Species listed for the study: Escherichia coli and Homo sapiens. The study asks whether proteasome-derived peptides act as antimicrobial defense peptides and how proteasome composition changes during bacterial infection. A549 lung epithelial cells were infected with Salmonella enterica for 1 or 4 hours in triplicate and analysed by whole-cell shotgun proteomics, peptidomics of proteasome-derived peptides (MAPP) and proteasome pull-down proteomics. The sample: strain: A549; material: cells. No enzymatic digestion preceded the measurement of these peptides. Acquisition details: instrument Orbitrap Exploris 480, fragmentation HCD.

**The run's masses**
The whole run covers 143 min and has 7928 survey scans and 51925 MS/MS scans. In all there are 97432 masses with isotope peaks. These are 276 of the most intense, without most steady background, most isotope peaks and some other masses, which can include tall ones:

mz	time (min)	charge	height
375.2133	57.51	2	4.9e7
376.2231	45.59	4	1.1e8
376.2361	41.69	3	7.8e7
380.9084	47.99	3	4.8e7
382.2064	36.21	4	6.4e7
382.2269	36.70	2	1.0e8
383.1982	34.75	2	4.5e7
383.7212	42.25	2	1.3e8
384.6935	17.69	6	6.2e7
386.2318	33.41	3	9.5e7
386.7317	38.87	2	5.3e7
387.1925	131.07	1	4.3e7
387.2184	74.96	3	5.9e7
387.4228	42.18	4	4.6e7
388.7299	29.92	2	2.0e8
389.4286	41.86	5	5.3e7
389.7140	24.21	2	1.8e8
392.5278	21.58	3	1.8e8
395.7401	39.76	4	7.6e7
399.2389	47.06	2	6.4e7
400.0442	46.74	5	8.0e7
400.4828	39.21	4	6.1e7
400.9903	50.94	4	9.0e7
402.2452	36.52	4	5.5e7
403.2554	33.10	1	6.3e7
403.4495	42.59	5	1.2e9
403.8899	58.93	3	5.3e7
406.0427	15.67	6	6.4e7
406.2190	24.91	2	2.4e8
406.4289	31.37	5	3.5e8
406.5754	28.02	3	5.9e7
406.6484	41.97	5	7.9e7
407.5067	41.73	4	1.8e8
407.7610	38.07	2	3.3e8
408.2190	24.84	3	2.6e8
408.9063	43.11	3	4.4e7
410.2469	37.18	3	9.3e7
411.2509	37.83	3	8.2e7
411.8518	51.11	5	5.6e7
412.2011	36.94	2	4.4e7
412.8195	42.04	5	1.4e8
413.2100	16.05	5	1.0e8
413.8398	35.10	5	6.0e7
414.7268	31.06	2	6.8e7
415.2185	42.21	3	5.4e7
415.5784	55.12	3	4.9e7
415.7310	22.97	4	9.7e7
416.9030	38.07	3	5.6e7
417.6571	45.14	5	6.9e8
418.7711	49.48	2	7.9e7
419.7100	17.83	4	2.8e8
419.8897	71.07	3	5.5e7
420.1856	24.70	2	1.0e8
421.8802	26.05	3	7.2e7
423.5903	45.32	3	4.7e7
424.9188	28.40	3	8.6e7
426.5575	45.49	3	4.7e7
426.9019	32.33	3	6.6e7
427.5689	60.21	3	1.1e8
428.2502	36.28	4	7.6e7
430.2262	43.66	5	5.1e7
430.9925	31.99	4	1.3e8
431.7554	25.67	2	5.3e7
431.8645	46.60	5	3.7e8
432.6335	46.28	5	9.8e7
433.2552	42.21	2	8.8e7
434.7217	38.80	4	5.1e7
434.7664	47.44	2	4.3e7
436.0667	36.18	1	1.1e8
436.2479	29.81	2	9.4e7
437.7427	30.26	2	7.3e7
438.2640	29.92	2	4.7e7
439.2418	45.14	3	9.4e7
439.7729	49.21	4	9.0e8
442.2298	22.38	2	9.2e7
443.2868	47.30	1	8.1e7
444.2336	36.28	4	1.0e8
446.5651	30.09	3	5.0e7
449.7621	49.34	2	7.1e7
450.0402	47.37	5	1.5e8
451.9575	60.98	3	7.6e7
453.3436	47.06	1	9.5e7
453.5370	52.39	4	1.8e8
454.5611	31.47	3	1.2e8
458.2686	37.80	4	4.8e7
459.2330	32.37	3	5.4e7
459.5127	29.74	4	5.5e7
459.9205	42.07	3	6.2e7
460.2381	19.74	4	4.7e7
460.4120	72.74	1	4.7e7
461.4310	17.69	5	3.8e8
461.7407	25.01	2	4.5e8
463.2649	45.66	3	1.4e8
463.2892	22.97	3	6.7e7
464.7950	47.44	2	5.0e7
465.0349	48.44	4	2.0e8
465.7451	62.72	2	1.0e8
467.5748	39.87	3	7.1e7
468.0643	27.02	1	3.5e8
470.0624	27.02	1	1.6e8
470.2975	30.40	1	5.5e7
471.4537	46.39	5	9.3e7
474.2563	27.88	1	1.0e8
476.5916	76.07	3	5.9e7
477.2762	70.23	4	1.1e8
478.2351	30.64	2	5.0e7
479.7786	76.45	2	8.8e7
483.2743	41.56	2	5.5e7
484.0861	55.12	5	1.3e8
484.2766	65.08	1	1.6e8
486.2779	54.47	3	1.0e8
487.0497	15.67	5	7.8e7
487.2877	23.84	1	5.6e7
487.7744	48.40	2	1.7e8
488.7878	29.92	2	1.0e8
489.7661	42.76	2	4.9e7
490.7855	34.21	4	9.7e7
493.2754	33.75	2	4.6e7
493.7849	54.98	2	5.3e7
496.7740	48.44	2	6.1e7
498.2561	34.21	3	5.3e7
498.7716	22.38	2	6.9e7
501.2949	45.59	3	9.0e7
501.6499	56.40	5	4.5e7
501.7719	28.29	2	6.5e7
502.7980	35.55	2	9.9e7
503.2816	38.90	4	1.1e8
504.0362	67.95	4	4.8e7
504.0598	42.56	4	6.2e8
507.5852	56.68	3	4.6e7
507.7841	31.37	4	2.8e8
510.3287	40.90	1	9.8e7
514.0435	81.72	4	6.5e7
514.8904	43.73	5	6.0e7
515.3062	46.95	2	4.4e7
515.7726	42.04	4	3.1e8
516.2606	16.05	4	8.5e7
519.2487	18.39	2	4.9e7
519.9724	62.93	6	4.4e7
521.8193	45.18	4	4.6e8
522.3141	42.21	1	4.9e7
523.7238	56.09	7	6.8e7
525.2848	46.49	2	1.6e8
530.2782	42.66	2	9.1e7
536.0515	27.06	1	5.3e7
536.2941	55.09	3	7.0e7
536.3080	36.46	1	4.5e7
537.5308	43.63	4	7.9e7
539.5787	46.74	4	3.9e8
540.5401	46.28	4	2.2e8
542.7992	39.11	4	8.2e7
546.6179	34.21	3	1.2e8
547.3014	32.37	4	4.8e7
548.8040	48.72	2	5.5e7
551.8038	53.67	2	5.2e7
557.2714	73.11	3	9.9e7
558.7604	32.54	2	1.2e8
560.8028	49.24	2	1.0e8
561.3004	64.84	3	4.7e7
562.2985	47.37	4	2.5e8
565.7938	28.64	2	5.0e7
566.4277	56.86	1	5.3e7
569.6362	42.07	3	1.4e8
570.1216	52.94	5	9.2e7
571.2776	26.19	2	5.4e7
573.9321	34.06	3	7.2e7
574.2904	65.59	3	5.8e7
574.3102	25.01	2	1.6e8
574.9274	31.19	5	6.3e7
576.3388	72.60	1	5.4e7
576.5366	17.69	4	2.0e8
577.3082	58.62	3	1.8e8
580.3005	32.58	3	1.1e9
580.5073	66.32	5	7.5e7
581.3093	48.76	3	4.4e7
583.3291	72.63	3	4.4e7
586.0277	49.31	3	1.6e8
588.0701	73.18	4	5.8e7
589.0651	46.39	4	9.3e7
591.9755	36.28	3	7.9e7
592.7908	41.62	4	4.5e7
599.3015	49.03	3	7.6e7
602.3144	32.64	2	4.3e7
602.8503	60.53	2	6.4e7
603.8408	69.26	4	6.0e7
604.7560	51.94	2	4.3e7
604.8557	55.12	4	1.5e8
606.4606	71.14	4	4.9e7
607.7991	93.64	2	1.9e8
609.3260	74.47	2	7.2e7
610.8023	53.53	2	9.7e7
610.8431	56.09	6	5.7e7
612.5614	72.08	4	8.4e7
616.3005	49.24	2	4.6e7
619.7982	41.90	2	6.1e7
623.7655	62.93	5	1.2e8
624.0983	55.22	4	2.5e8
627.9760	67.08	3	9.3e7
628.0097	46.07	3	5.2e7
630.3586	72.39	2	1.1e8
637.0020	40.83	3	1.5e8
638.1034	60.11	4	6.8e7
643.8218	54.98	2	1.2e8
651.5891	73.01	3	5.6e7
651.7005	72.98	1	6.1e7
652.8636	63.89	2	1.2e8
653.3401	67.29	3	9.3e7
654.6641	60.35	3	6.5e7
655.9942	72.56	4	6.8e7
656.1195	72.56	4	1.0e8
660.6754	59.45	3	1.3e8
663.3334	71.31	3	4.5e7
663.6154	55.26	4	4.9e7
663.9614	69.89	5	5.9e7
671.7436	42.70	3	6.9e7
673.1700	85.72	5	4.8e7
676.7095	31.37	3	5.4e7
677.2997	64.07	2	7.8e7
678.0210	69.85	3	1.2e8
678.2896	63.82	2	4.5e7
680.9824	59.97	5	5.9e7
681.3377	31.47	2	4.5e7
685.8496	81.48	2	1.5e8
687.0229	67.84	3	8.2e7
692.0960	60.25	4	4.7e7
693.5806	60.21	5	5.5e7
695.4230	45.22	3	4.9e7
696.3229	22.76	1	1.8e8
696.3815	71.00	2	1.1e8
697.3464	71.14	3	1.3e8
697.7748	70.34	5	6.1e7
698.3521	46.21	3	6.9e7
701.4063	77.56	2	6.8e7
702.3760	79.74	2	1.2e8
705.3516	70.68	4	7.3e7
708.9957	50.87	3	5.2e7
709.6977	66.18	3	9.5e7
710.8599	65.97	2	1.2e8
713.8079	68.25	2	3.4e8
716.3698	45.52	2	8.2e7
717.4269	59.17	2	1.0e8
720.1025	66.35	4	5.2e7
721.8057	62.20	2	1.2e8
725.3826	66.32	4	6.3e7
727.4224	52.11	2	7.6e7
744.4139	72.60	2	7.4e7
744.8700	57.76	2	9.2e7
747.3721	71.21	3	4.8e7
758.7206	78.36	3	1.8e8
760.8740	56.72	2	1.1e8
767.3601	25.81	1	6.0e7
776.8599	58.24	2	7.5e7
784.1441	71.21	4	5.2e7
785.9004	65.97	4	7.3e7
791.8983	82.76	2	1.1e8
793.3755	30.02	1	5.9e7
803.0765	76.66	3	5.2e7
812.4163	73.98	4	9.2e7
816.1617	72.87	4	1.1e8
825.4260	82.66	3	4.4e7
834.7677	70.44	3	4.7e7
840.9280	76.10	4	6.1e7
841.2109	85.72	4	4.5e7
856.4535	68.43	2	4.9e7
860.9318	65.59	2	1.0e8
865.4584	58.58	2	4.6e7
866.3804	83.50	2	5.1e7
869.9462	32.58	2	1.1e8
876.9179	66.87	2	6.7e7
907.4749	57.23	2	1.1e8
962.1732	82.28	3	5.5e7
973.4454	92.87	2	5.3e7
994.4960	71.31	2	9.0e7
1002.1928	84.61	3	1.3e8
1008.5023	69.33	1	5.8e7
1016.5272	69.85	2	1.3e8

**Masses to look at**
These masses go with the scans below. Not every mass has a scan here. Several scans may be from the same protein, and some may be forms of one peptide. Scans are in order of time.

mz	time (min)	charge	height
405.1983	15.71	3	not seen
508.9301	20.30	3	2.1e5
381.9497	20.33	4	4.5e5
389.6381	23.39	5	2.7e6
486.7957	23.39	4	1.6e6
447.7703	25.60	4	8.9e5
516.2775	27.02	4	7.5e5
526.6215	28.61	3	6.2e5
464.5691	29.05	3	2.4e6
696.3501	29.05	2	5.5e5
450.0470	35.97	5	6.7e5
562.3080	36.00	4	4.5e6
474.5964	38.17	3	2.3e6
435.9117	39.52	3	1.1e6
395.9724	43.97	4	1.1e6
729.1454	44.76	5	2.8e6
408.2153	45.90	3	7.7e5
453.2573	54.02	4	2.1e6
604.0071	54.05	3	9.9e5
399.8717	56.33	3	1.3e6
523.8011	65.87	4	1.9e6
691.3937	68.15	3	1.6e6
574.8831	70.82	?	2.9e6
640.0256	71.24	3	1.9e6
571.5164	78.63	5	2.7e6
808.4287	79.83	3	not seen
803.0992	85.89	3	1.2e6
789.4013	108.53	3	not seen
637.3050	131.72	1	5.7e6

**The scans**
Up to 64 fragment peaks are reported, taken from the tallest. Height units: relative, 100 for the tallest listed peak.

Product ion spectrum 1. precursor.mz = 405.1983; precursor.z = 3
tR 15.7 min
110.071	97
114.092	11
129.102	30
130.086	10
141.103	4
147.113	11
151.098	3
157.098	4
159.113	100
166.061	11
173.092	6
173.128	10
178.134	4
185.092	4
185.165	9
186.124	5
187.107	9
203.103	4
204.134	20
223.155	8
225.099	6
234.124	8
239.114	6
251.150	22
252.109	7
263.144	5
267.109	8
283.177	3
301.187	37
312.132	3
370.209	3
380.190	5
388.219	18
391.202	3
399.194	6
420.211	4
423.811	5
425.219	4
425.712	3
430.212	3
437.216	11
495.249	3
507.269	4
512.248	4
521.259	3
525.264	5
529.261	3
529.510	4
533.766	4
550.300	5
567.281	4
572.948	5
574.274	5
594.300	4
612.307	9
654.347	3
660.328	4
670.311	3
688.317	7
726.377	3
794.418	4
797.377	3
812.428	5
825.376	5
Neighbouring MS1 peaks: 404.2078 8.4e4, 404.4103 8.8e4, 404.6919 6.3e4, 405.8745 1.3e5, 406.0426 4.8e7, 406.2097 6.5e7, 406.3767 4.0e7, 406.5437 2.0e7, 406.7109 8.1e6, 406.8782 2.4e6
Peak identities: 147.113 = y1 +K; 204.134 = y2 +G; 301.187 = y3 +P; 151.098 = y3²⁺; 388.219 = y4 +S; 129.102 = y1-H2O; 130.086 = y1-NH3; 186.124 = y2-H2O; 187.107 = y2-NH3; 283.177 = y3-H2O; 370.209 = y4-H2O; 670.311 = y8-H2O; 399.194 = precursor-H2O³⁺
Possible sequences:
#1 GDAGPKGADGSPGK: fairly high

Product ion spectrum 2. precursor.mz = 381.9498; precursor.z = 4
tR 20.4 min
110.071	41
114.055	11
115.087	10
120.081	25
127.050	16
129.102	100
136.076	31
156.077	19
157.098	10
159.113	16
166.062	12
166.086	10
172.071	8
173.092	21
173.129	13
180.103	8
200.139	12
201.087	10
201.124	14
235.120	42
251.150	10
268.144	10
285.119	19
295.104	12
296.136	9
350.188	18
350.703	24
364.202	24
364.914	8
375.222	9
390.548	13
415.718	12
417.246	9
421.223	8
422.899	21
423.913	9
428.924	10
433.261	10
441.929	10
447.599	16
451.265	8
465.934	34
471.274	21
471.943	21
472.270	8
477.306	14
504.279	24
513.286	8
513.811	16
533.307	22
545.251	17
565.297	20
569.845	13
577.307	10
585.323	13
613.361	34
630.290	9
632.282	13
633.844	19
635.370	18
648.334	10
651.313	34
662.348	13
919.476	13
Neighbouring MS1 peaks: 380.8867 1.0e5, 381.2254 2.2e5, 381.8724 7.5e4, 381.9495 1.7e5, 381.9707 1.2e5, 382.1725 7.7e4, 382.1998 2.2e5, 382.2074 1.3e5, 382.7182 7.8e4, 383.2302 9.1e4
Peak identities: 533.307 = y5; 662.348 = y6 +E; 585.323 = y10²⁺; 390.548 = y10³⁺; 633.844 = y11²⁺ +P; 422.899 = y11³⁺; 201.124 = y2-H2O; 127.050 = b2-H2O; 110.071 = imm H
Possible sequences:
#1 SGNPHIEKESARSI: fairly high

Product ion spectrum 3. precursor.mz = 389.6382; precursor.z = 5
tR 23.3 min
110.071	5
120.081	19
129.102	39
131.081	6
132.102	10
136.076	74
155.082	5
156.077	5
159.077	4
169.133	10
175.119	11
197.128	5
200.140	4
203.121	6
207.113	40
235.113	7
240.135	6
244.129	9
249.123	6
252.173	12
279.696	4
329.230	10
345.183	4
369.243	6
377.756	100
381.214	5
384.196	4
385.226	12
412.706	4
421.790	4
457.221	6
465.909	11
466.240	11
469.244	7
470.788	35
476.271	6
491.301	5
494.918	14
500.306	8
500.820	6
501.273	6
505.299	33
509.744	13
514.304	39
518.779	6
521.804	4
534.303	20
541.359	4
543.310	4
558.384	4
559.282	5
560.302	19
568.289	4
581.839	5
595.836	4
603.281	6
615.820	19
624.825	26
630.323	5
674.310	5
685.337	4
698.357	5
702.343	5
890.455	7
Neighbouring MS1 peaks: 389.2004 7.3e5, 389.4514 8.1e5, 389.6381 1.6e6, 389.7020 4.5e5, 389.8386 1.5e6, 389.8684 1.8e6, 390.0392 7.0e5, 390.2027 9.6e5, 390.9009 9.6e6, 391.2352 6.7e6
Peak identities: 175.119 = y1 +R; 558.384 = y4 +VKR; 279.696 = y4²⁺; 329.230 = y5²⁺ +V; 377.756 = y6²⁺ +P; 252.173 = y6³⁺; 470.788 = b8²⁺; 514.304 = b9²⁺ +S; 595.836 = b10²⁺ +Y; 541.359 = y4-NH3; 369.243 = y6-NH3²⁺; 505.299 = b9-H2O²⁺; 169.133 = internal PV-CO; 197.128 = internal PV; 136.076 = imm Y
Possible sequences:
#1 GRKRLITDSYPVVKRR: fairly high

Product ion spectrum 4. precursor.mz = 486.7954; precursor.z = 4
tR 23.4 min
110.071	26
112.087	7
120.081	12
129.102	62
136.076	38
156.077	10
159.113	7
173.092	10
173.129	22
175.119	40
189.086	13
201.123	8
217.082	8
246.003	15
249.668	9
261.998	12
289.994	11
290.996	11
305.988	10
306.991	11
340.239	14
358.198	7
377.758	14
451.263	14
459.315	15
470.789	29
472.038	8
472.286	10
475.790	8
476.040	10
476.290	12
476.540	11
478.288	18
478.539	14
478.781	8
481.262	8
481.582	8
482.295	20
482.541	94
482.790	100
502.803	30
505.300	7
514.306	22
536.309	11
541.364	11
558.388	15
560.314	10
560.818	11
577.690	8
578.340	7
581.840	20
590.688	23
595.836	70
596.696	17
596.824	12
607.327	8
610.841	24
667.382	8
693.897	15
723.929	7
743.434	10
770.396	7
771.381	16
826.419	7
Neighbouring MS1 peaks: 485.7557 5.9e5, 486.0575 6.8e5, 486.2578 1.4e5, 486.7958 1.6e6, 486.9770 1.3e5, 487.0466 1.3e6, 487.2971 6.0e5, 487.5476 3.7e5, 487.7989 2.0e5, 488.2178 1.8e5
The same neutral mass as scan 3, in a different charge state and at about the same time. Recurring here: that scan's b8²⁺, b9²⁺, b10²⁺, y1, y4 and y6²⁺.
Peak identities: 175.119 = y1 +R; 459.315 = y3 +KR; 558.388 = y4 +V; 377.758 = y6²⁺ +PV; 502.803 = y8²⁺ +SY; 560.314 = y9²⁺ +D; 610.841 = y10²⁺ +T; 667.382 = y11²⁺ +I; 723.929 = y12²⁺ +L; 577.690 = y14³⁺ +KR; 249.668 = b4²⁺; 470.789 = b8²⁺; 514.306 = b9²⁺ +S; 595.836 = b10²⁺ +Y; 693.897 = b12²⁺ +PV; 743.434 = b13²⁺ +V; 590.688 = b15³⁺ +KR; 541.364 = y4-NH3; 505.300 = b9-H2O²⁺; 482.295 = precursor-H2O⁴⁺; 482.541 = precursor-NH3⁴⁺; 189.086 = internal TD-CO; 217.082 = internal TD; 112.087 = imm R-NH3; 136.076 = imm Y; 482.790 = precursor-NH3⁴⁺ iso1; 560.818 = y9²⁺ iso1
Possible sequences:
#1 GRKRLITDSYPVVKRR: high

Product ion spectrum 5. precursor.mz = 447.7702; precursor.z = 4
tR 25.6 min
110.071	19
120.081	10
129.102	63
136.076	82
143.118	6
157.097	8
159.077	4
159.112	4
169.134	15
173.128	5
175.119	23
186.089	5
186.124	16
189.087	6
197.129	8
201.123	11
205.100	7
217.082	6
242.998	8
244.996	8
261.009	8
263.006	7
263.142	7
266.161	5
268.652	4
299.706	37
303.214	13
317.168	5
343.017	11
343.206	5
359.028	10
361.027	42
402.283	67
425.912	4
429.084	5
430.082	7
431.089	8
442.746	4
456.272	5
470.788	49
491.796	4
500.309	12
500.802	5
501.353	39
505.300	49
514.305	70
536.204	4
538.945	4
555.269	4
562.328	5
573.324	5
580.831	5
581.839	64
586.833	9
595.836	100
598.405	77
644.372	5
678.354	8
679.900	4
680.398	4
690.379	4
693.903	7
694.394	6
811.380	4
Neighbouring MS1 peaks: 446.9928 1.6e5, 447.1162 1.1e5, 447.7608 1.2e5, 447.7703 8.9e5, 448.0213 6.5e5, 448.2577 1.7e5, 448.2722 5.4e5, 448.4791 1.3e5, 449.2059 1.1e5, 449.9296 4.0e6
Against scan 4, the neutral mass is about 156.10 Da lighter. Recurring here: that scan's b8²⁺, b9²⁺, b10²⁺, b12²⁺ and y1. Shifted by that mass, divided by the ion's charge: that scan's y3 to 303.214 (y2 here), y4 to 402.283 (y3 here), y6²⁺ to 299.706 (y5²⁺ here).
Peak identities: 175.119 = y1 +R; 303.214 = y2 +K; 402.283 = y3 +V; 501.353 = y4 +V; 598.405 = y5 +P; 299.706 = y5²⁺; 470.788 = b8²⁺; 514.305 = b9²⁺ +S; 343.206 = b9³⁺; 595.836 = b10²⁺ +Y; 693.903 = b12²⁺ +PV; 505.300 = b9-H2O²⁺; 586.833 = b10-H2O²⁺; 169.134 = internal PV-CO; 189.087 = internal TD-CO; 197.129 = internal PV; 217.082 = internal TD; 136.076 = imm Y
Possible sequences:
#1 GRKRLITDSYPVVKR: high

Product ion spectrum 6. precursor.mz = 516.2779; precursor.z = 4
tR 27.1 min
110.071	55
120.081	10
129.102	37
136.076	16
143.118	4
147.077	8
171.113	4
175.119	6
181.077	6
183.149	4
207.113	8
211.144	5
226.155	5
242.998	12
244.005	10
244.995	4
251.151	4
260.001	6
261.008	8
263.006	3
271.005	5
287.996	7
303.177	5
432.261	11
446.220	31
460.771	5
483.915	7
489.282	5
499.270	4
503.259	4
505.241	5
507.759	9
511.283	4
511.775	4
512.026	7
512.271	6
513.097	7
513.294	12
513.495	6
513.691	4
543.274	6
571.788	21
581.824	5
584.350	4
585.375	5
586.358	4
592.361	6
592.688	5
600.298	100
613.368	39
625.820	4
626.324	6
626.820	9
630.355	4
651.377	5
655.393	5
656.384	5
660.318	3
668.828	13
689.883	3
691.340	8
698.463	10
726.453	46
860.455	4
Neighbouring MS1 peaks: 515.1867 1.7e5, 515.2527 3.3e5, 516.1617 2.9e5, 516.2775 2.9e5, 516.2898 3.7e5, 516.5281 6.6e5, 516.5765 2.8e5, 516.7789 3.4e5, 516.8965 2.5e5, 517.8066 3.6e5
Peak identities: 175.119 = y1 +R; 303.177 = y3 +AG; 503.259 = y5 +AE; 507.759 = y11²⁺; 543.274 = y12²⁺ +A; 571.788 = y13²⁺ +G; 600.298 = y14²⁺ +G; 668.828 = y15²⁺ +H; 446.220 = y15³⁺; 483.915 = y16³⁺ +I; 613.368 = b5; 726.453 = b6 +I; 432.261 = b7²⁺ +H; 460.771 = b8²⁺ +G; 489.282 = b9²⁺ +G; 581.824 = b12²⁺ +AGG; 660.318 = y15-NH3²⁺; 585.375 = a5; 511.775 = precursor-H2O⁴⁺; 512.026 = precursor-NH3⁴⁺; 251.151 = internal IH; 110.071 = imm H
Possible sequences:
#1 RLLTEIHGGAGGPSGRAEAGR: high

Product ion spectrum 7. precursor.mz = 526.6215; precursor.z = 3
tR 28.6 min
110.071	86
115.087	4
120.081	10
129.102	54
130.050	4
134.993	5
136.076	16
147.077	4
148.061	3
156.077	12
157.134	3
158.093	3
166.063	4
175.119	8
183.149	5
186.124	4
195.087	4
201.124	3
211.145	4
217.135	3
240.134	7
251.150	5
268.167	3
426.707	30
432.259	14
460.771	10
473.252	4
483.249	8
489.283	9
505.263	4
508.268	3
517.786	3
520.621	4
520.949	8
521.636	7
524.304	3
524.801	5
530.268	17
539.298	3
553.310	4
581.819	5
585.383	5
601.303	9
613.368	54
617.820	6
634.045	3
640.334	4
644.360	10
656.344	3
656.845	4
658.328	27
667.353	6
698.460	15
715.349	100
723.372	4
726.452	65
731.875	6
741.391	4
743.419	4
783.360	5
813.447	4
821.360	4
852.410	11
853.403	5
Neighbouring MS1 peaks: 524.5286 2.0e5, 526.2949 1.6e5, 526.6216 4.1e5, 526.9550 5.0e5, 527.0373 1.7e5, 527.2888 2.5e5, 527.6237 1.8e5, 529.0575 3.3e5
Against scan 6, this peptide measures about 484.24 Da lighter. Recurring here: scan 6's b5, b6, b7²⁺, b8²⁺, b9²⁺, b12²⁺ and y1. Moved by the same mass, divided by the ion's charge: scan 6's y15²⁺ to 426.707 (y10²⁺ here).
Peak identities: 175.119 = y1 +R; 473.252 = y5; 530.268 = y6 +G; 601.303 = y7 +A; 658.328 = y8 +G; 715.349 = y9 +G; 852.410 = y10 +H; 426.707 = y10²⁺; 483.249 = y11²⁺ +I; 613.368 = b5; 726.452 = b6 +I; 432.259 = b7²⁺ +H; 460.771 = b8²⁺ +G; 489.283 = b9²⁺ +G; 524.801 = b10²⁺ +A; 553.310 = b11²⁺ +G; 581.819 = b12²⁺ +G; 158.093 = y1-NH3; 698.460 = a6; 520.621 = precursor-H2O³⁺; 520.949 = precursor-NH3³⁺; 195.087 = internal HG; 251.150 = internal IH; 110.071 = imm H
Possible sequences:
#1 RLLTEIHGGAGGPSGR: high

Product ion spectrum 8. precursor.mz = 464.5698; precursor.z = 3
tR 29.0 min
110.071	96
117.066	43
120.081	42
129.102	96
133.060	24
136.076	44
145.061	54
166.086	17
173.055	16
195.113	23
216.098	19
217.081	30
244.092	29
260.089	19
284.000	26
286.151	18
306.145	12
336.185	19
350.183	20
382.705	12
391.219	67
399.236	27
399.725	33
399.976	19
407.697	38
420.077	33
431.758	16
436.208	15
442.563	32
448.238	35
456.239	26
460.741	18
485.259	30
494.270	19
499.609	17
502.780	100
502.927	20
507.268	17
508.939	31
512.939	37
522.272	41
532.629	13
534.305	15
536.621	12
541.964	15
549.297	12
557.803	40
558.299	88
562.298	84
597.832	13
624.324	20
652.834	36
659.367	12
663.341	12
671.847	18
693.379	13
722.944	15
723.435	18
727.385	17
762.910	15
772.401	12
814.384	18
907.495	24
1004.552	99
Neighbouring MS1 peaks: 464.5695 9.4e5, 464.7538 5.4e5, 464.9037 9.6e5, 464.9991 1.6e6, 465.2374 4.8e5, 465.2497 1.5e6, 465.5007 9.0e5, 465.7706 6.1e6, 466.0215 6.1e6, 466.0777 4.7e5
Peak identities: 166.086 = y1 +F; 907.495 = y7; 1004.552 = y8 +P; 502.780 = y8²⁺; 624.324 = y10²⁺ +DQ; 652.834 = y11²⁺ +G; 145.061 = b2 +SG; 260.089 = b3 +D; 494.270 = y8-NH3²⁺; 557.803 = y9-H2O²⁺; 558.299 = y9-NH3²⁺; 117.066 = a2; 120.081 = imm F
Possible sequences:
#1 SGDQPTIRKENF: high

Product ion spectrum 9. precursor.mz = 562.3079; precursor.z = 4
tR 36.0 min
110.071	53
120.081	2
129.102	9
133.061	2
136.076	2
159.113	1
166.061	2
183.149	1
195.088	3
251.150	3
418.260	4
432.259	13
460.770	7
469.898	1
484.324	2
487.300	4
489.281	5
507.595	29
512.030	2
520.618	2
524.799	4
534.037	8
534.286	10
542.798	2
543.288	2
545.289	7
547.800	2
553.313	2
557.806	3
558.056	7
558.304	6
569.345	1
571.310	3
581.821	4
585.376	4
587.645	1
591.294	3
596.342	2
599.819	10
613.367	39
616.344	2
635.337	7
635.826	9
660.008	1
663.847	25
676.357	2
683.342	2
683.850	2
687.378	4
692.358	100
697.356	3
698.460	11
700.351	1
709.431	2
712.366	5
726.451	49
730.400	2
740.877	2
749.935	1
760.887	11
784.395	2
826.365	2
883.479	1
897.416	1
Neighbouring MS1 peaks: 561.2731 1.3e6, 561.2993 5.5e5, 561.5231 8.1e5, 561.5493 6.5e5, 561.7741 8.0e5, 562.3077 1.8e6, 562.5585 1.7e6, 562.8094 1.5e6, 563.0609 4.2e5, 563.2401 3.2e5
Compared with scan 6, the neutral mass is about 184.12 Da heavier. Recurring here: scan 6's b5, b6, b7²⁺, b8²⁺, b9²⁺ and b12²⁺. Shifted by that mass, divided by the ion's charge: scan 6's y3 to 487.300 (y5 here), y5 to 687.378 (y7 here), y11²⁺ to 599.819 (y13²⁺ here), y12²⁺ to 635.337 (y14²⁺ here), y13²⁺ to 663.847 (y15²⁺ here).
Peak identities: 487.300 = y5; 616.344 = y6 +E; 687.378 = y7 +A; 542.798 = y11²⁺; 571.310 = y12²⁺ +G; 599.819 = y13²⁺ +G; 635.337 = y14²⁺ +A; 663.847 = y15²⁺ +G; 692.358 = y16²⁺ +G; 760.887 = y17²⁺ +H; 507.595 = y17³⁺; 545.289 = y18³⁺ +I; 484.324 = b4; 613.367 = b5 +E; 726.451 = b6 +I; 432.259 = b7²⁺ +H; 460.770 = b8²⁺ +G; 489.281 = b9²⁺ +G; 524.799 = b10²⁺ +A; 553.313 = b11²⁺ +G; 581.821 = b12²⁺ +G; 520.618 = b16³⁺; 883.479 = y9-NH3; 534.286 = y11-NH3²⁺; 683.850 = y16-NH3²⁺; 596.342 = b5-NH3; 709.431 = b6-NH3; 585.376 = a5; 698.460 = a6; 557.806 = precursor-H2O⁴⁺; 558.056 = precursor-NH3⁴⁺; 195.088 = internal HG; 251.150 = internal IH; 110.071 = imm H; 558.304 = precursor-NH3⁴⁺ iso1
Possible sequences:
#1 RLLTEIHGGAGGPSGRAEAGRAL: high

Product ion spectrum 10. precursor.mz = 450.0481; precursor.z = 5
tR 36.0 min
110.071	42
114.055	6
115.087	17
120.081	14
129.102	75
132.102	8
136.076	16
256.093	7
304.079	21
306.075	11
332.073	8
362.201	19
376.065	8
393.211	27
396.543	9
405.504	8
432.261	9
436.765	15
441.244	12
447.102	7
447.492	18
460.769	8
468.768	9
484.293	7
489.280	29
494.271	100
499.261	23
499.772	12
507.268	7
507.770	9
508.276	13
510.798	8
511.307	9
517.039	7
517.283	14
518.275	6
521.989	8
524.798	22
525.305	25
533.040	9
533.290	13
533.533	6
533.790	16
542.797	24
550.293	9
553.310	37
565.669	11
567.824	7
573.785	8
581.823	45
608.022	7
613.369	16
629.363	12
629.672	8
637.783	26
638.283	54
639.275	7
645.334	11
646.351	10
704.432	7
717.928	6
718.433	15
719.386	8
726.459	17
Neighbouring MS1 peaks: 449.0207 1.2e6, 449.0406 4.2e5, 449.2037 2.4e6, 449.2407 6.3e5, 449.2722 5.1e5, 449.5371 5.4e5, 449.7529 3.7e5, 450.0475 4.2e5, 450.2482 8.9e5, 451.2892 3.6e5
The same neutral mass as scan 9, at another charge and at about the same time. The peaks in common include that scan's b6, b7²⁺, b8²⁺, b9²⁺, b10²⁺, b11²⁺, b12²⁺ and y11²⁺.
Peak identities: 132.102 = y1 +L; 494.271 = y10²⁺; 542.797 = y11²⁺ +P; 362.201 = y11³⁺; 613.369 = b5; 726.459 = b6 +I; 432.261 = b7²⁺ +H; 460.769 = b8²⁺ +G; 489.280 = b9²⁺ +G; 524.798 = b10²⁺ +A; 553.310 = b11²⁺ +G; 581.823 = b12²⁺ +G; 533.790 = y11-H2O²⁺; 110.071 = imm H; 525.305 = b10²⁺ iso1
Possible sequences:
#1 RLLTEIHGGAGGPSGRAEAGRAL: fairly high

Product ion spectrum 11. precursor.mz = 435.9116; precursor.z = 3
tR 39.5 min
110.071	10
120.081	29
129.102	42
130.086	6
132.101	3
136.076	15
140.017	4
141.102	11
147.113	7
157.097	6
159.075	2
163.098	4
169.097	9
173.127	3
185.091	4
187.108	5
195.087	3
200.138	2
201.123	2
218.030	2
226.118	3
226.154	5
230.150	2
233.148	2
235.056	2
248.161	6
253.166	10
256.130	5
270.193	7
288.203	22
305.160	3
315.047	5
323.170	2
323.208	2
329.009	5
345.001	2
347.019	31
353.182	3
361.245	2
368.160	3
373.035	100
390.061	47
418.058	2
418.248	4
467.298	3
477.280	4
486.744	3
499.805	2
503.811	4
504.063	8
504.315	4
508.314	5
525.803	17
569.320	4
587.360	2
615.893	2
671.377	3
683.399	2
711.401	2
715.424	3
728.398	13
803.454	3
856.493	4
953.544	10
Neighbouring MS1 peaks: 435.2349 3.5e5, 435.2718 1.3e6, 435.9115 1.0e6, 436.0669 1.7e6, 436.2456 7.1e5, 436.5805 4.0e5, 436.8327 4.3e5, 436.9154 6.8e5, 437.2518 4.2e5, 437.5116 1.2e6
Peak identities: 147.113 = y1 +K; 248.161 = y2 +T; 361.245 = y3 +L; 508.314 = y4 +F; 671.377 = y5 +Y; 728.398 = y6 +G; 856.493 = y7 +K; 953.544 = y8 +P; 477.280 = y8²⁺; 525.803 = y9²⁺ +P; 569.320 = y10²⁺ +S; 169.097 = b2 +PA; 256.130 = b3 +S; 353.182 = b4 +P; 129.102 = y1-H2O; 130.086 = y1-NH3; 230.150 = y2-H2O; 141.102 = a2; 323.208 = internal PPK; 368.160 = internal GYF; 120.081 = imm F; 136.076 = imm Y
Possible sequences:
#1 PASPPKGYFLTK: high

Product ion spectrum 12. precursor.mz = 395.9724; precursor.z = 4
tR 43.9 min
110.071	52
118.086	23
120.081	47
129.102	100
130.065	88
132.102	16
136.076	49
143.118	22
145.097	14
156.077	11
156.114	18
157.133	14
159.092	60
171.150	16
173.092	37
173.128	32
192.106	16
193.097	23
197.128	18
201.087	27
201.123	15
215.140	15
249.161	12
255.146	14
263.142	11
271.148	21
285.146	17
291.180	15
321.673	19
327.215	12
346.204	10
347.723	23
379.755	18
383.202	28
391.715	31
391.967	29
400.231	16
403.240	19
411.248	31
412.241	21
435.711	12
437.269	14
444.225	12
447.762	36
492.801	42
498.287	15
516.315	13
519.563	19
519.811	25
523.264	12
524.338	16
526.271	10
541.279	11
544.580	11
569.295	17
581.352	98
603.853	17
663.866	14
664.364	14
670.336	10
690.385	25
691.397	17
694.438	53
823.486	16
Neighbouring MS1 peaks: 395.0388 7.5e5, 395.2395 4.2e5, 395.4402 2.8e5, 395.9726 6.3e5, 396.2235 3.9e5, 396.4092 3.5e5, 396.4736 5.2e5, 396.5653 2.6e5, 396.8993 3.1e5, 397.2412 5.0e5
Peak identities: 118.086 = y1 +V; 255.146 = y2 +H; 411.248 = y3 +R; 524.338 = y4 +I; 581.352 = y5 +G; 291.180 = y5²⁺; 694.438 = y6 +L; 347.723 = y6²⁺; 823.486 = y7 +E; 412.241 = y7²⁺; 447.762 = y8²⁺ +A; 498.287 = y9²⁺ +T; 400.231 = b3 +KRD; 444.225 = b7²⁺; 663.866 = b11²⁺; 403.240 = y7-H2O²⁺; 383.202 = b3-NH3; 192.106 = b3-NH3²⁺; 285.146 = b4-NH3²⁺; 670.336 = b5-NH3; 435.711 = b7-NH3²⁺; 391.715 = precursor-NH3⁴⁺; 145.097 = internal TA-CO; 173.092 = internal TA; 201.087 = internal AE; 327.215 = internal GIR; 110.071 = imm H; 159.092 = imm W; 391.967 = precursor-NH3⁴⁺ iso1; 664.364 = b11²⁺ iso1
Possible sequences:
#1 KRDWTAELGIRHV: high

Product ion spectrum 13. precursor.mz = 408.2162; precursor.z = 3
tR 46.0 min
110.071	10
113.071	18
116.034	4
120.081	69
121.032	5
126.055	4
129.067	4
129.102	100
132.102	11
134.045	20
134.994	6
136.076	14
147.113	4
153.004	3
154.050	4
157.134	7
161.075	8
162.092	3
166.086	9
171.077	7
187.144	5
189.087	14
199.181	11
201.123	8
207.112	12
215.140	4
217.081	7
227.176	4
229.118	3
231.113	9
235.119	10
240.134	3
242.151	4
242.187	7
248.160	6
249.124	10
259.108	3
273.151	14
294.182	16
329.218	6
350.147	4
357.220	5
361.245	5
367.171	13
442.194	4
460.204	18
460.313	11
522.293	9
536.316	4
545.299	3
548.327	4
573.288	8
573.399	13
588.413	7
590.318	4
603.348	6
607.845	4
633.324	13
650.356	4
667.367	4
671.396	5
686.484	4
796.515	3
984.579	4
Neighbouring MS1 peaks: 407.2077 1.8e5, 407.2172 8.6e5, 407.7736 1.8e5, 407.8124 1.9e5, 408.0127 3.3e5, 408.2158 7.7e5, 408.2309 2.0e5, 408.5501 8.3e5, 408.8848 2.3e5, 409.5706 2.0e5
Peak identities: 132.102 = y1 +L; 650.356 = y6; 189.087 = b2 +ST; 573.288 = b6; 633.324 = y6-NH3; 171.077 = b2-H2O; 120.081 = imm F
Possible sequences:
#1 STVIGDNTGVFL: low

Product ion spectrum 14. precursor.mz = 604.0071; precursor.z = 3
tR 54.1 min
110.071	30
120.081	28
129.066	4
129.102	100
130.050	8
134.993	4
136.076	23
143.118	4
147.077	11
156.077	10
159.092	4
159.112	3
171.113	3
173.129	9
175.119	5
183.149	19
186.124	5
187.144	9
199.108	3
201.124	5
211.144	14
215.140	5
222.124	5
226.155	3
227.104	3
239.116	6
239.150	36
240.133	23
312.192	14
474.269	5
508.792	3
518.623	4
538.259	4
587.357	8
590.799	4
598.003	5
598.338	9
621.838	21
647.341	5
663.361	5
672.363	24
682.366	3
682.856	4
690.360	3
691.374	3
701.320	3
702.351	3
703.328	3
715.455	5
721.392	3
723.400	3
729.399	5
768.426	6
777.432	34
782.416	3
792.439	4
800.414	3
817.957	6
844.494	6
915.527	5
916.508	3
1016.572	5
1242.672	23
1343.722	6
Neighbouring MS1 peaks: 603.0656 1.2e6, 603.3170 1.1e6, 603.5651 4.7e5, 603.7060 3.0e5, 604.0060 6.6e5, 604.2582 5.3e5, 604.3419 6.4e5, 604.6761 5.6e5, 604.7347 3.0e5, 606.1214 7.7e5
Peak identities: 474.269 = y4; 587.357 = y5 +L; 844.494 = y7 +EK; 915.527 = y8 +A; 1016.572 = y9 +T; 508.792 = y9²⁺; 1242.672 = y11 +PE; 621.838 = y11²⁺; 1343.722 = y12 +T; 672.363 = y12²⁺; 777.432 = y14²⁺ +PI; 518.623 = y14³⁺; 663.361 = y12-H2O²⁺; 768.426 = y14-H2O²⁺; 239.150 = b2-H2O; 240.133 = b2-NH3; 120.081 = b2-H2O²⁺; 598.003 = precursor-H2O³⁺; 598.338 = precursor-NH3³⁺; 171.113 = internal TP-CO; 183.149 = internal PI-CO; 187.144 = internal IT-CO; 199.108 = internal TP; 211.144 = internal PI; 215.140 = internal IT; 226.155 = internal KP; 227.104 = internal PE; 312.192 = internal PIT
Possible sequences:
#1 QKPITPETAEKLARDL: high

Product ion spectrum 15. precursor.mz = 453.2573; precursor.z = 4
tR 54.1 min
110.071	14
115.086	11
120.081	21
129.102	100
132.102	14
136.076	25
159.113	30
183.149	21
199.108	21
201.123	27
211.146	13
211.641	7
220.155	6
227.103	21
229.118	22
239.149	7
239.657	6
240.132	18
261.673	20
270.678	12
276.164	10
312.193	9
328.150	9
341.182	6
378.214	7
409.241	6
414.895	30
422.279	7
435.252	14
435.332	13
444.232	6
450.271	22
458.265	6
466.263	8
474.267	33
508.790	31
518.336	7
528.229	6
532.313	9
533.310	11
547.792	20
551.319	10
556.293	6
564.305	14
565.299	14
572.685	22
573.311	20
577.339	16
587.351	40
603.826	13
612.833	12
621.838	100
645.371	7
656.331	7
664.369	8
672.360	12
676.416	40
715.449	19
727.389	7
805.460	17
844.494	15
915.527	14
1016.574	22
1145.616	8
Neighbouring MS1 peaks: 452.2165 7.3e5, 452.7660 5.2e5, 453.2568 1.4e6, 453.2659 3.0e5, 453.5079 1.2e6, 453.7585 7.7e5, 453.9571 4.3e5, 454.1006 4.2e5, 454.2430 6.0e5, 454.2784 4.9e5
Same neutral mass as scan 14, in a different charge state and at about the same time. Shared peaks include scan 14's y4, y5, y7, y8, y9, y9²⁺, y11²⁺ and y12²⁺.
Peak identities: 132.102 = y1 +L; 474.267 = y4 +ARD; 587.351 = y5 +L; 715.449 = y6 +K; 844.494 = y7 +E; 915.527 = y8 +A; 458.265 = y8²⁺; 1016.574 = y9 +T; 508.790 = y9²⁺; 1145.616 = y10 +E; 573.311 = y10²⁺; 621.838 = y11²⁺ +P; 414.895 = y11³⁺; 672.360 = y12²⁺ +T; 229.118 = y2-H2O; 564.305 = y10-H2O²⁺; 612.833 = y11-H2O²⁺; 240.132 = b2-NH3; 120.081 = b2-H2O²⁺; 450.271 = b4-NH3; 551.319 = b5-NH3; 276.164 = b5-NH3²⁺; 603.826 = b11-NH3²⁺; 183.149 = internal PI-CO; 199.108 = internal TP; 211.146 = internal PI; 227.103 = internal PE; 312.193 = internal PIT; 328.150 = internal TPE; 528.229 = internal PETAE
Possible sequences:
#1 QKPITPETAEKLARDL: high

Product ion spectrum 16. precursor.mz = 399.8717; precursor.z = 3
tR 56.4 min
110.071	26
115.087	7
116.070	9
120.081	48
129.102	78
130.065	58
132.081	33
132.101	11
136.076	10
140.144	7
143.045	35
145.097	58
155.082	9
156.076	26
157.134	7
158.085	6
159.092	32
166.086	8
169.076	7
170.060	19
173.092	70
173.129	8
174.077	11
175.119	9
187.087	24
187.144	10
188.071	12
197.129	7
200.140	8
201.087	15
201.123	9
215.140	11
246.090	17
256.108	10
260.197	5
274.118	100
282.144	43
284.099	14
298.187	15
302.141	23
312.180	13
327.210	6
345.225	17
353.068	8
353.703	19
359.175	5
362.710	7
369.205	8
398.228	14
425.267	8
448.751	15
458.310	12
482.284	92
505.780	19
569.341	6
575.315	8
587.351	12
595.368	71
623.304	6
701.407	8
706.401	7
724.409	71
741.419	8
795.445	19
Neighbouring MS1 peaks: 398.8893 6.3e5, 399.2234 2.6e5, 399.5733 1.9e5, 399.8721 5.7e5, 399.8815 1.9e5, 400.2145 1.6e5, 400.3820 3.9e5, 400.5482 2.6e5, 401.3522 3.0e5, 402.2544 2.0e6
Peak identities: 156.076 = y1 +H; 312.180 = y2 +R; 425.267 = y3 +I; 482.284 = y4 +G; 595.368 = y5 +L; 298.187 = y5²⁺; 724.409 = y6 +E; 362.710 = y6²⁺; 795.445 = y7 +A; 398.228 = y7²⁺; 448.751 = y8²⁺ +T; 706.401 = y6-H2O; 353.703 = y6-H2O²⁺; 284.099 = b2-H2O; 274.118 = a2; 145.097 = internal TA-CO; 155.082 = internal TA-H2O; 173.092 = internal TA; 201.087 = internal AE; 110.071 = imm H; 159.092 = imm W
Possible sequences:
#1 DWTAELGIRH: high

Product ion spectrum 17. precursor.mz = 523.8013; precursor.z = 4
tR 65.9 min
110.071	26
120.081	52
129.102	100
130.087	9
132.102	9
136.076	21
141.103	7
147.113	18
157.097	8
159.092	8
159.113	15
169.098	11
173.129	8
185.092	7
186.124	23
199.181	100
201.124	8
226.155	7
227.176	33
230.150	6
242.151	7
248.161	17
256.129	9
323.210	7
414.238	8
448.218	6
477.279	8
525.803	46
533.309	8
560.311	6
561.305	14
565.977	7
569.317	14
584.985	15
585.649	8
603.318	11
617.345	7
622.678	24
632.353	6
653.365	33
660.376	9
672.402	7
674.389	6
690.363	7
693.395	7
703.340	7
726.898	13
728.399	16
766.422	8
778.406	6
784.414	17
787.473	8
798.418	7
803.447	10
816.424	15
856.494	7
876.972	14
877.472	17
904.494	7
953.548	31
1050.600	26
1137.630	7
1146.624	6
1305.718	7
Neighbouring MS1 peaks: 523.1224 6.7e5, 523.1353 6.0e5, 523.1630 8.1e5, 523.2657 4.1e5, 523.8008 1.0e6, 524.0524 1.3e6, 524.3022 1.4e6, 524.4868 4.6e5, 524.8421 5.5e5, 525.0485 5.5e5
Relative to scan 11, this peptide measures about 786.46 Da heavier. Recurring here: scan 11's y1, y2, y6, y7, y8, y8²⁺, y9²⁺ and y10²⁺.
Peak identities: 147.113 = y1 +K; 248.161 = y2 +T; 728.399 = y6; 856.494 = y7 +K; 953.548 = y8 +P; 477.279 = y8²⁺; 1050.600 = y9 +P; 525.803 = y9²⁺; 1137.630 = y10 +S; 569.317 = y10²⁺; 1305.718 = y12 +PA; 653.365 = y12²⁺; 726.898 = y13²⁺ +F; 784.414 = y14²⁺ +D; 565.977 = y15³⁺ +K; 876.972 = y16²⁺ +G; 584.985 = y16³⁺; 622.678 = y17³⁺ +L; 660.376 = y18³⁺ +L; 227.176 = b2 +LL; 787.473 = b7; 129.102 = y1-H2O; 130.087 = y1-NH3; 230.150 = y2-H2O; 560.311 = y10-H2O²⁺; 674.389 = b13-NH3²⁺; 199.181 = a2; 141.103 = internal PA-CO; 157.097 = internal SP-CO; 169.098 = internal PA; 185.092 = internal SP; 186.124 = internal GK; 226.155 = internal PK; 256.129 = internal PAS; 323.210 = internal PPK; 414.238 = internal LGKD; 448.218 = internal GKDF; 690.363 = internal PPKGYF; 120.081 = imm F; 136.076 = imm Y; 877.472 = y16²⁺ iso1
Possible sequences:
#1 LLLGKDFPASPPKGYFLTK: high

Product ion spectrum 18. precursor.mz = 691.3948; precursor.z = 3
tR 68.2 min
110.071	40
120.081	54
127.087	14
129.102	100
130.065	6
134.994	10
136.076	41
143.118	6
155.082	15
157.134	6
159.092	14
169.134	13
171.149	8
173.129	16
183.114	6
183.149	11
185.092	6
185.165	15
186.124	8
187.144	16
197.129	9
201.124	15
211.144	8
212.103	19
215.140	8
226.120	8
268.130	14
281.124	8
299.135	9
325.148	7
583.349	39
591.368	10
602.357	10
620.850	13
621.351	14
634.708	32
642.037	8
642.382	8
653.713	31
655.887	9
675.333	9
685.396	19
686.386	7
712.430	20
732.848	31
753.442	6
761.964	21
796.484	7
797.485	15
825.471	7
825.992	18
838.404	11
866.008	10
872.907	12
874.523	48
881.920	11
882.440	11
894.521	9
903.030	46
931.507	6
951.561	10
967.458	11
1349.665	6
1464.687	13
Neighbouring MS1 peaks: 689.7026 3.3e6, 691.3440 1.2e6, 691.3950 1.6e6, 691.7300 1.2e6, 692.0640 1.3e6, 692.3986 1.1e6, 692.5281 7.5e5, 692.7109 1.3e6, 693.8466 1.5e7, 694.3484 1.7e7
Peak identities: 591.368 = y10²⁺; 655.887 = y11²⁺ +E; 712.430 = y12²⁺ +L; 761.964 = y13²⁺ +V; 797.485 = y14²⁺ +A; 825.992 = y15²⁺ +G; 874.523 = y16²⁺ +P; 903.030 = y17²⁺ +G; 602.357 = y17³⁺; 951.561 = y18²⁺ +P; 634.708 = y18³⁺; 653.713 = y19³⁺ +G; 268.130 = b3 +[Acetyl]-AGP; 325.148 = b4 +G; 753.442 = y13-NH3²⁺; 866.008 = y16-NH3²⁺; 894.521 = y17-NH3²⁺; 685.396 = precursor-H2O³⁺; 212.103 = internal GPG; 226.120 = internal PGA
Possible sequences:
#1 [Acetyl]-AGPGPGAVLESPRQLLGRVR: fairly high

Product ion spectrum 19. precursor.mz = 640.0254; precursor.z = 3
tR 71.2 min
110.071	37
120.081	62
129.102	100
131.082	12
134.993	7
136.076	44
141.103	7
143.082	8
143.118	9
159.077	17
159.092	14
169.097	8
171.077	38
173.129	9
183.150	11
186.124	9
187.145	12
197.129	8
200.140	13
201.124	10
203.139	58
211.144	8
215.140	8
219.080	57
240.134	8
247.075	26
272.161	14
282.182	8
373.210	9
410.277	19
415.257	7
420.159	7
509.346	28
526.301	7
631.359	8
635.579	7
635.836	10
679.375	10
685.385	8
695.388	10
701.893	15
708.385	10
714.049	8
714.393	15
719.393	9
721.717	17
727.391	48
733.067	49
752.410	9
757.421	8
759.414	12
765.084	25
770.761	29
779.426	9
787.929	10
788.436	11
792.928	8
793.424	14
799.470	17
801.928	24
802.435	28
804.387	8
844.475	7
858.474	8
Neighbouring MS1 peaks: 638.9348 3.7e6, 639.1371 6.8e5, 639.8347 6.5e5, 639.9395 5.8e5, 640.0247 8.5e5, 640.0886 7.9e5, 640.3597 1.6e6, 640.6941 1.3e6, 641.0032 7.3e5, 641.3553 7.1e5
Peak identities: 203.139 = y2 +LA; 159.077 = b2 +SA; 272.161 = b3 +L; 373.210 = b4 +T; 799.470 = b8; 701.893 = b13²⁺; 801.928 = b15²⁺ +EA; 858.474 = b16²⁺ +I; 792.928 = b15-H2O²⁺; 793.424 = b15-NH3²⁺; 131.082 = a2; 120.081 = imm F; 802.435 = b15²⁺ iso1
Possible sequences:
#1 SALTQKGLKNVFDEAILA: fairly high

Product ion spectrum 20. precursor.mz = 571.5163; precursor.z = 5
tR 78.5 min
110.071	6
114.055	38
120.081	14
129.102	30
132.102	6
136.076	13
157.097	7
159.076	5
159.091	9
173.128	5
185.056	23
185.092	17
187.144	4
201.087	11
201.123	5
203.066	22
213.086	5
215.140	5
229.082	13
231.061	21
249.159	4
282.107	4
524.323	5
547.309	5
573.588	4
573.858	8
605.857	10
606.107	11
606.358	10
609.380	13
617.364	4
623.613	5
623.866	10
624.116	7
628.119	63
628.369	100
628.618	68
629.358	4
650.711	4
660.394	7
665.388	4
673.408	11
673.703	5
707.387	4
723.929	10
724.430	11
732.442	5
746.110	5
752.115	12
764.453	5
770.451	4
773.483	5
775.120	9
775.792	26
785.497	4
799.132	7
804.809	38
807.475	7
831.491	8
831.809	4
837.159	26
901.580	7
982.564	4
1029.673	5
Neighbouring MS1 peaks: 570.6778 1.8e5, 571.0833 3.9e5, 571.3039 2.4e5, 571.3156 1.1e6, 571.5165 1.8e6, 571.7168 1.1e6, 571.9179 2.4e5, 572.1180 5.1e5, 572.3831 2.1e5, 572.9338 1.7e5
Peak identities: none made
Possible sequences: no reliable match

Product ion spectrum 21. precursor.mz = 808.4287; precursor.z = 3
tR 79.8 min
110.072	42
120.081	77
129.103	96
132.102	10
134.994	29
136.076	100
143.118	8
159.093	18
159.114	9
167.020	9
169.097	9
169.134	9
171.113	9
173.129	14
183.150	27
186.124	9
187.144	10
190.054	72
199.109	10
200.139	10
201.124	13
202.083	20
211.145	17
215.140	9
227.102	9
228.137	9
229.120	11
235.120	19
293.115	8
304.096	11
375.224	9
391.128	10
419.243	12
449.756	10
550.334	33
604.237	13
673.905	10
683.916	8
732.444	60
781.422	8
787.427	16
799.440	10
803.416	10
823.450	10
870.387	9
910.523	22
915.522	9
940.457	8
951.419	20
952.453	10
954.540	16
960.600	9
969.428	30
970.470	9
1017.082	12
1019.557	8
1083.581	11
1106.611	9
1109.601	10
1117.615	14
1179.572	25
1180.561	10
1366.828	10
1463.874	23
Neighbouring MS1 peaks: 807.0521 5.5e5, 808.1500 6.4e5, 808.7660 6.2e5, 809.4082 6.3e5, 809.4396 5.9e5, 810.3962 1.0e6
Peak identities: 375.224 = y3 +KEV; 1366.828 = y11; 683.916 = y11²⁺; 1463.874 = y12 +P; 732.444 = y12²⁺; 910.523 = y15²⁺ +ENL; 1017.082 = y17²⁺ +NV; 1117.615 = y19²⁺ +NS; 190.054 = b1 +[Acetyl]-M[Oxidation]; 304.096 = b2 +N; 391.128 = b3 +S; 604.237 = b5 +NV; 229.120 = y2-H2O; 110.072 = imm H; 136.076 = imm Y
Possible sequences:
#1 [Acetyl]-M[Oxidation]NSNVENLPPHIIRLVYKEV: fairly high

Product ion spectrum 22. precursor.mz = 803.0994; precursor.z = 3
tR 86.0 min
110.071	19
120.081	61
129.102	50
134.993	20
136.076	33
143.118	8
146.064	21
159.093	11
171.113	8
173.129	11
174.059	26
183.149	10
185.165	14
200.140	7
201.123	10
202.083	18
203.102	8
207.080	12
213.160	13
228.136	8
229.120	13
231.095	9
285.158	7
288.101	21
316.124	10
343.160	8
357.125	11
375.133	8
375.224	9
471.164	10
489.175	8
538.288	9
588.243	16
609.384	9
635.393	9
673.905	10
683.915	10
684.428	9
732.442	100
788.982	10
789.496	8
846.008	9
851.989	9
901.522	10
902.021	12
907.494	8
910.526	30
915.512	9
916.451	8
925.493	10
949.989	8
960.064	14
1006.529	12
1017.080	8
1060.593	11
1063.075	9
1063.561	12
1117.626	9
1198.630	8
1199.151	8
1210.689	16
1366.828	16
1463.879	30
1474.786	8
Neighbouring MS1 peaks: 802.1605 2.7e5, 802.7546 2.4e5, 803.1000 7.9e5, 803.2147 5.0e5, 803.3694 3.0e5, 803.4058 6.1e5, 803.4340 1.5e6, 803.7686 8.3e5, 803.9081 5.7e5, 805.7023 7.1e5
Relative to scan 21, the neutral mass is about 15.99 Da lighter. Recurring here: scan 21's y3, y11, y11²⁺, y12, y12²⁺, y15²⁺, y17²⁺ and y19²⁺. Shifted by that mass: scan 21's b2 to 288.101, b3 to 375.133, b5 to 588.243.
Peak identities: 375.224 = y3 +KEV; 538.288 = y4 +Y; 635.393 = y10²⁺; 1366.828 = y11 +P; 683.915 = y11²⁺; 1463.879 = y12 +P; 732.442 = y12²⁺; 788.982 = y13²⁺ +L; 846.008 = y14²⁺ +N; 910.526 = y15²⁺ +E; 960.064 = y16²⁺ +V; 1017.080 = y17²⁺ +N; 1060.593 = y18²⁺ +S; 1117.626 = y19²⁺ +N; 174.059 = b1 +[Acetyl]-M; 288.101 = b2 +N; 375.133 = b3 +S; 489.175 = b4 +N; 588.243 = b5 +V; 229.120 = y2-H2O; 901.522 = y15-H2O²⁺; 902.021 = y15-NH3²⁺; 357.125 = b3-H2O; 471.164 = b4-H2O; 146.064 = a1; 185.165 = internal LV-CO; 200.140 = internal NL-CO; 202.083 = internal NS; 213.160 = internal LV; 228.136 = internal NL; 316.124 = internal NSN; 343.160 = internal NVE; 110.071 = imm H; 136.076 = imm Y
Possible sequences:
#1 [Acetyl]-MNSNVENLPPHIIRLVYKEV: high

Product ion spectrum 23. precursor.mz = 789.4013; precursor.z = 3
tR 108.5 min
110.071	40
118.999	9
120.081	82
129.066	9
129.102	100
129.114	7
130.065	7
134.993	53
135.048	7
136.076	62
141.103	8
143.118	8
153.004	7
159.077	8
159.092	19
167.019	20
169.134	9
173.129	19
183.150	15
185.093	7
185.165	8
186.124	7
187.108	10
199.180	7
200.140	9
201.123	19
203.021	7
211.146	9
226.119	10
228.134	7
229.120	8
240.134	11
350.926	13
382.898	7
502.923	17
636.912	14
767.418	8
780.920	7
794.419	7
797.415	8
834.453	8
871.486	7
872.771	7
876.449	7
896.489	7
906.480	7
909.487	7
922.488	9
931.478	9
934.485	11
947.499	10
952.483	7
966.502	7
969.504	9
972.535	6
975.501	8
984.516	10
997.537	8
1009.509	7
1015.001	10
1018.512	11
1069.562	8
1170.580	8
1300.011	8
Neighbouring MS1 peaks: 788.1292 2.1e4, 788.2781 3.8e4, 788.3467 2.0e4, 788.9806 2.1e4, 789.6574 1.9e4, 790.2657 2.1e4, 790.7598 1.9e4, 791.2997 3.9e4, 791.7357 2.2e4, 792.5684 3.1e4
Peak identities: none made
Possible sequences: not identified

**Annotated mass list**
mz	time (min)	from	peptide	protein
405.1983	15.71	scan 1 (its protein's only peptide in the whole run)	GDAGPKGADGSPGK	COL1A1 (rests on one peptide)
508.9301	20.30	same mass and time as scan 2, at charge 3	SGNPHIEKESARSI	TESC
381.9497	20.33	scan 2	SGNPHIEKESARSI	TESC
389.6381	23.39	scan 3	GRKRLITDSYPVVKRR	POLD4
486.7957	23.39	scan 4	GRKRLITDSYPVVKRR	POLD4
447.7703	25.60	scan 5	GRKRLITDSYPVVKR	POLD4
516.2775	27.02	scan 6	RLLTEIHGGAGGPSGRAEAGR	UBE2S
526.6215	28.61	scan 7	RLLTEIHGGAGGPSGR	UBE2S
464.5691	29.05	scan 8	SGDQPTIRKENF	TESC
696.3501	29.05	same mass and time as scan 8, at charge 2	SGDQPTIRKENF	TESC
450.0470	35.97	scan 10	RLLTEIHGGAGGPSGRAEAGRAL	UBE2S
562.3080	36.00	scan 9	RLLTEIHGGAGGPSGRAEAGRAL	UBE2S
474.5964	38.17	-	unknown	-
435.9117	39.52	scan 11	PASPPKGYFLTK	UBE2S
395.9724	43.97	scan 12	KRDWTAELGIRHV	UBE2S
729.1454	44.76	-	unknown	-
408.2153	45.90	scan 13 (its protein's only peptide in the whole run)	STVIGDNTGVFL (uncertain)	USH2A, if the peptide is right (rests on one peptide)
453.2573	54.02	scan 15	QKPITPETAEKLARDL	CDC42
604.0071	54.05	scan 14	QKPITPETAEKLARDL	CDC42
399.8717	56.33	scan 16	DWTAELGIRH	UBE2S
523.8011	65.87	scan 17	LLLGKDFPASPPKGYFLTK	UBE2S
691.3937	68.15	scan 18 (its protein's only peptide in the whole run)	[Acetyl]-AGPGPGAVLESPRQLLGRVR	HECTD3 (rests on one peptide)
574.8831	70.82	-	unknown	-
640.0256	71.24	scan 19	SALTQKGLKNVFDEAILA	CDC42
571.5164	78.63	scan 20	unknown	-
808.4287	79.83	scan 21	[Acetyl]-M[Oxidation]NSNVENLPPHIIRLVYKEV	UBE2S
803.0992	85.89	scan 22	[Acetyl]-MNSNVENLPPHIIRLVYKEV	UBE2S
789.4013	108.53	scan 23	unknown	-
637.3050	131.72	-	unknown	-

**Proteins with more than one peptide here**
- Scans 2 and 8: 2 peptides of Calcineurin B homologous protein 3 (TESC, Q96BS2). These scans cover residues 36-47 and 144-157 of its 214 residues.
- Scans 3, 4 and 5: 2 peptides of DNA polymerase delta subunit 4 (POLD4, Q9HCU8). These scans cover residues 2-17 of its 107 residues.
- Scans 6, 7, 9, 10, 11, 12, 16, 17, 21 and 22: 8 peptides of Ubiquitin-conjugating enzyme E2 S (UBE2S, Q16763). These scans cover residues 1-20, 64-82, 100-112 and 149-171 of its 222 residues.
- Scans 14, 15 and 19: 2 peptides of Cell division control protein 42 homolog (CDC42, P60953). These scans cover residues 134-149 and 158-175 of its 191 residues.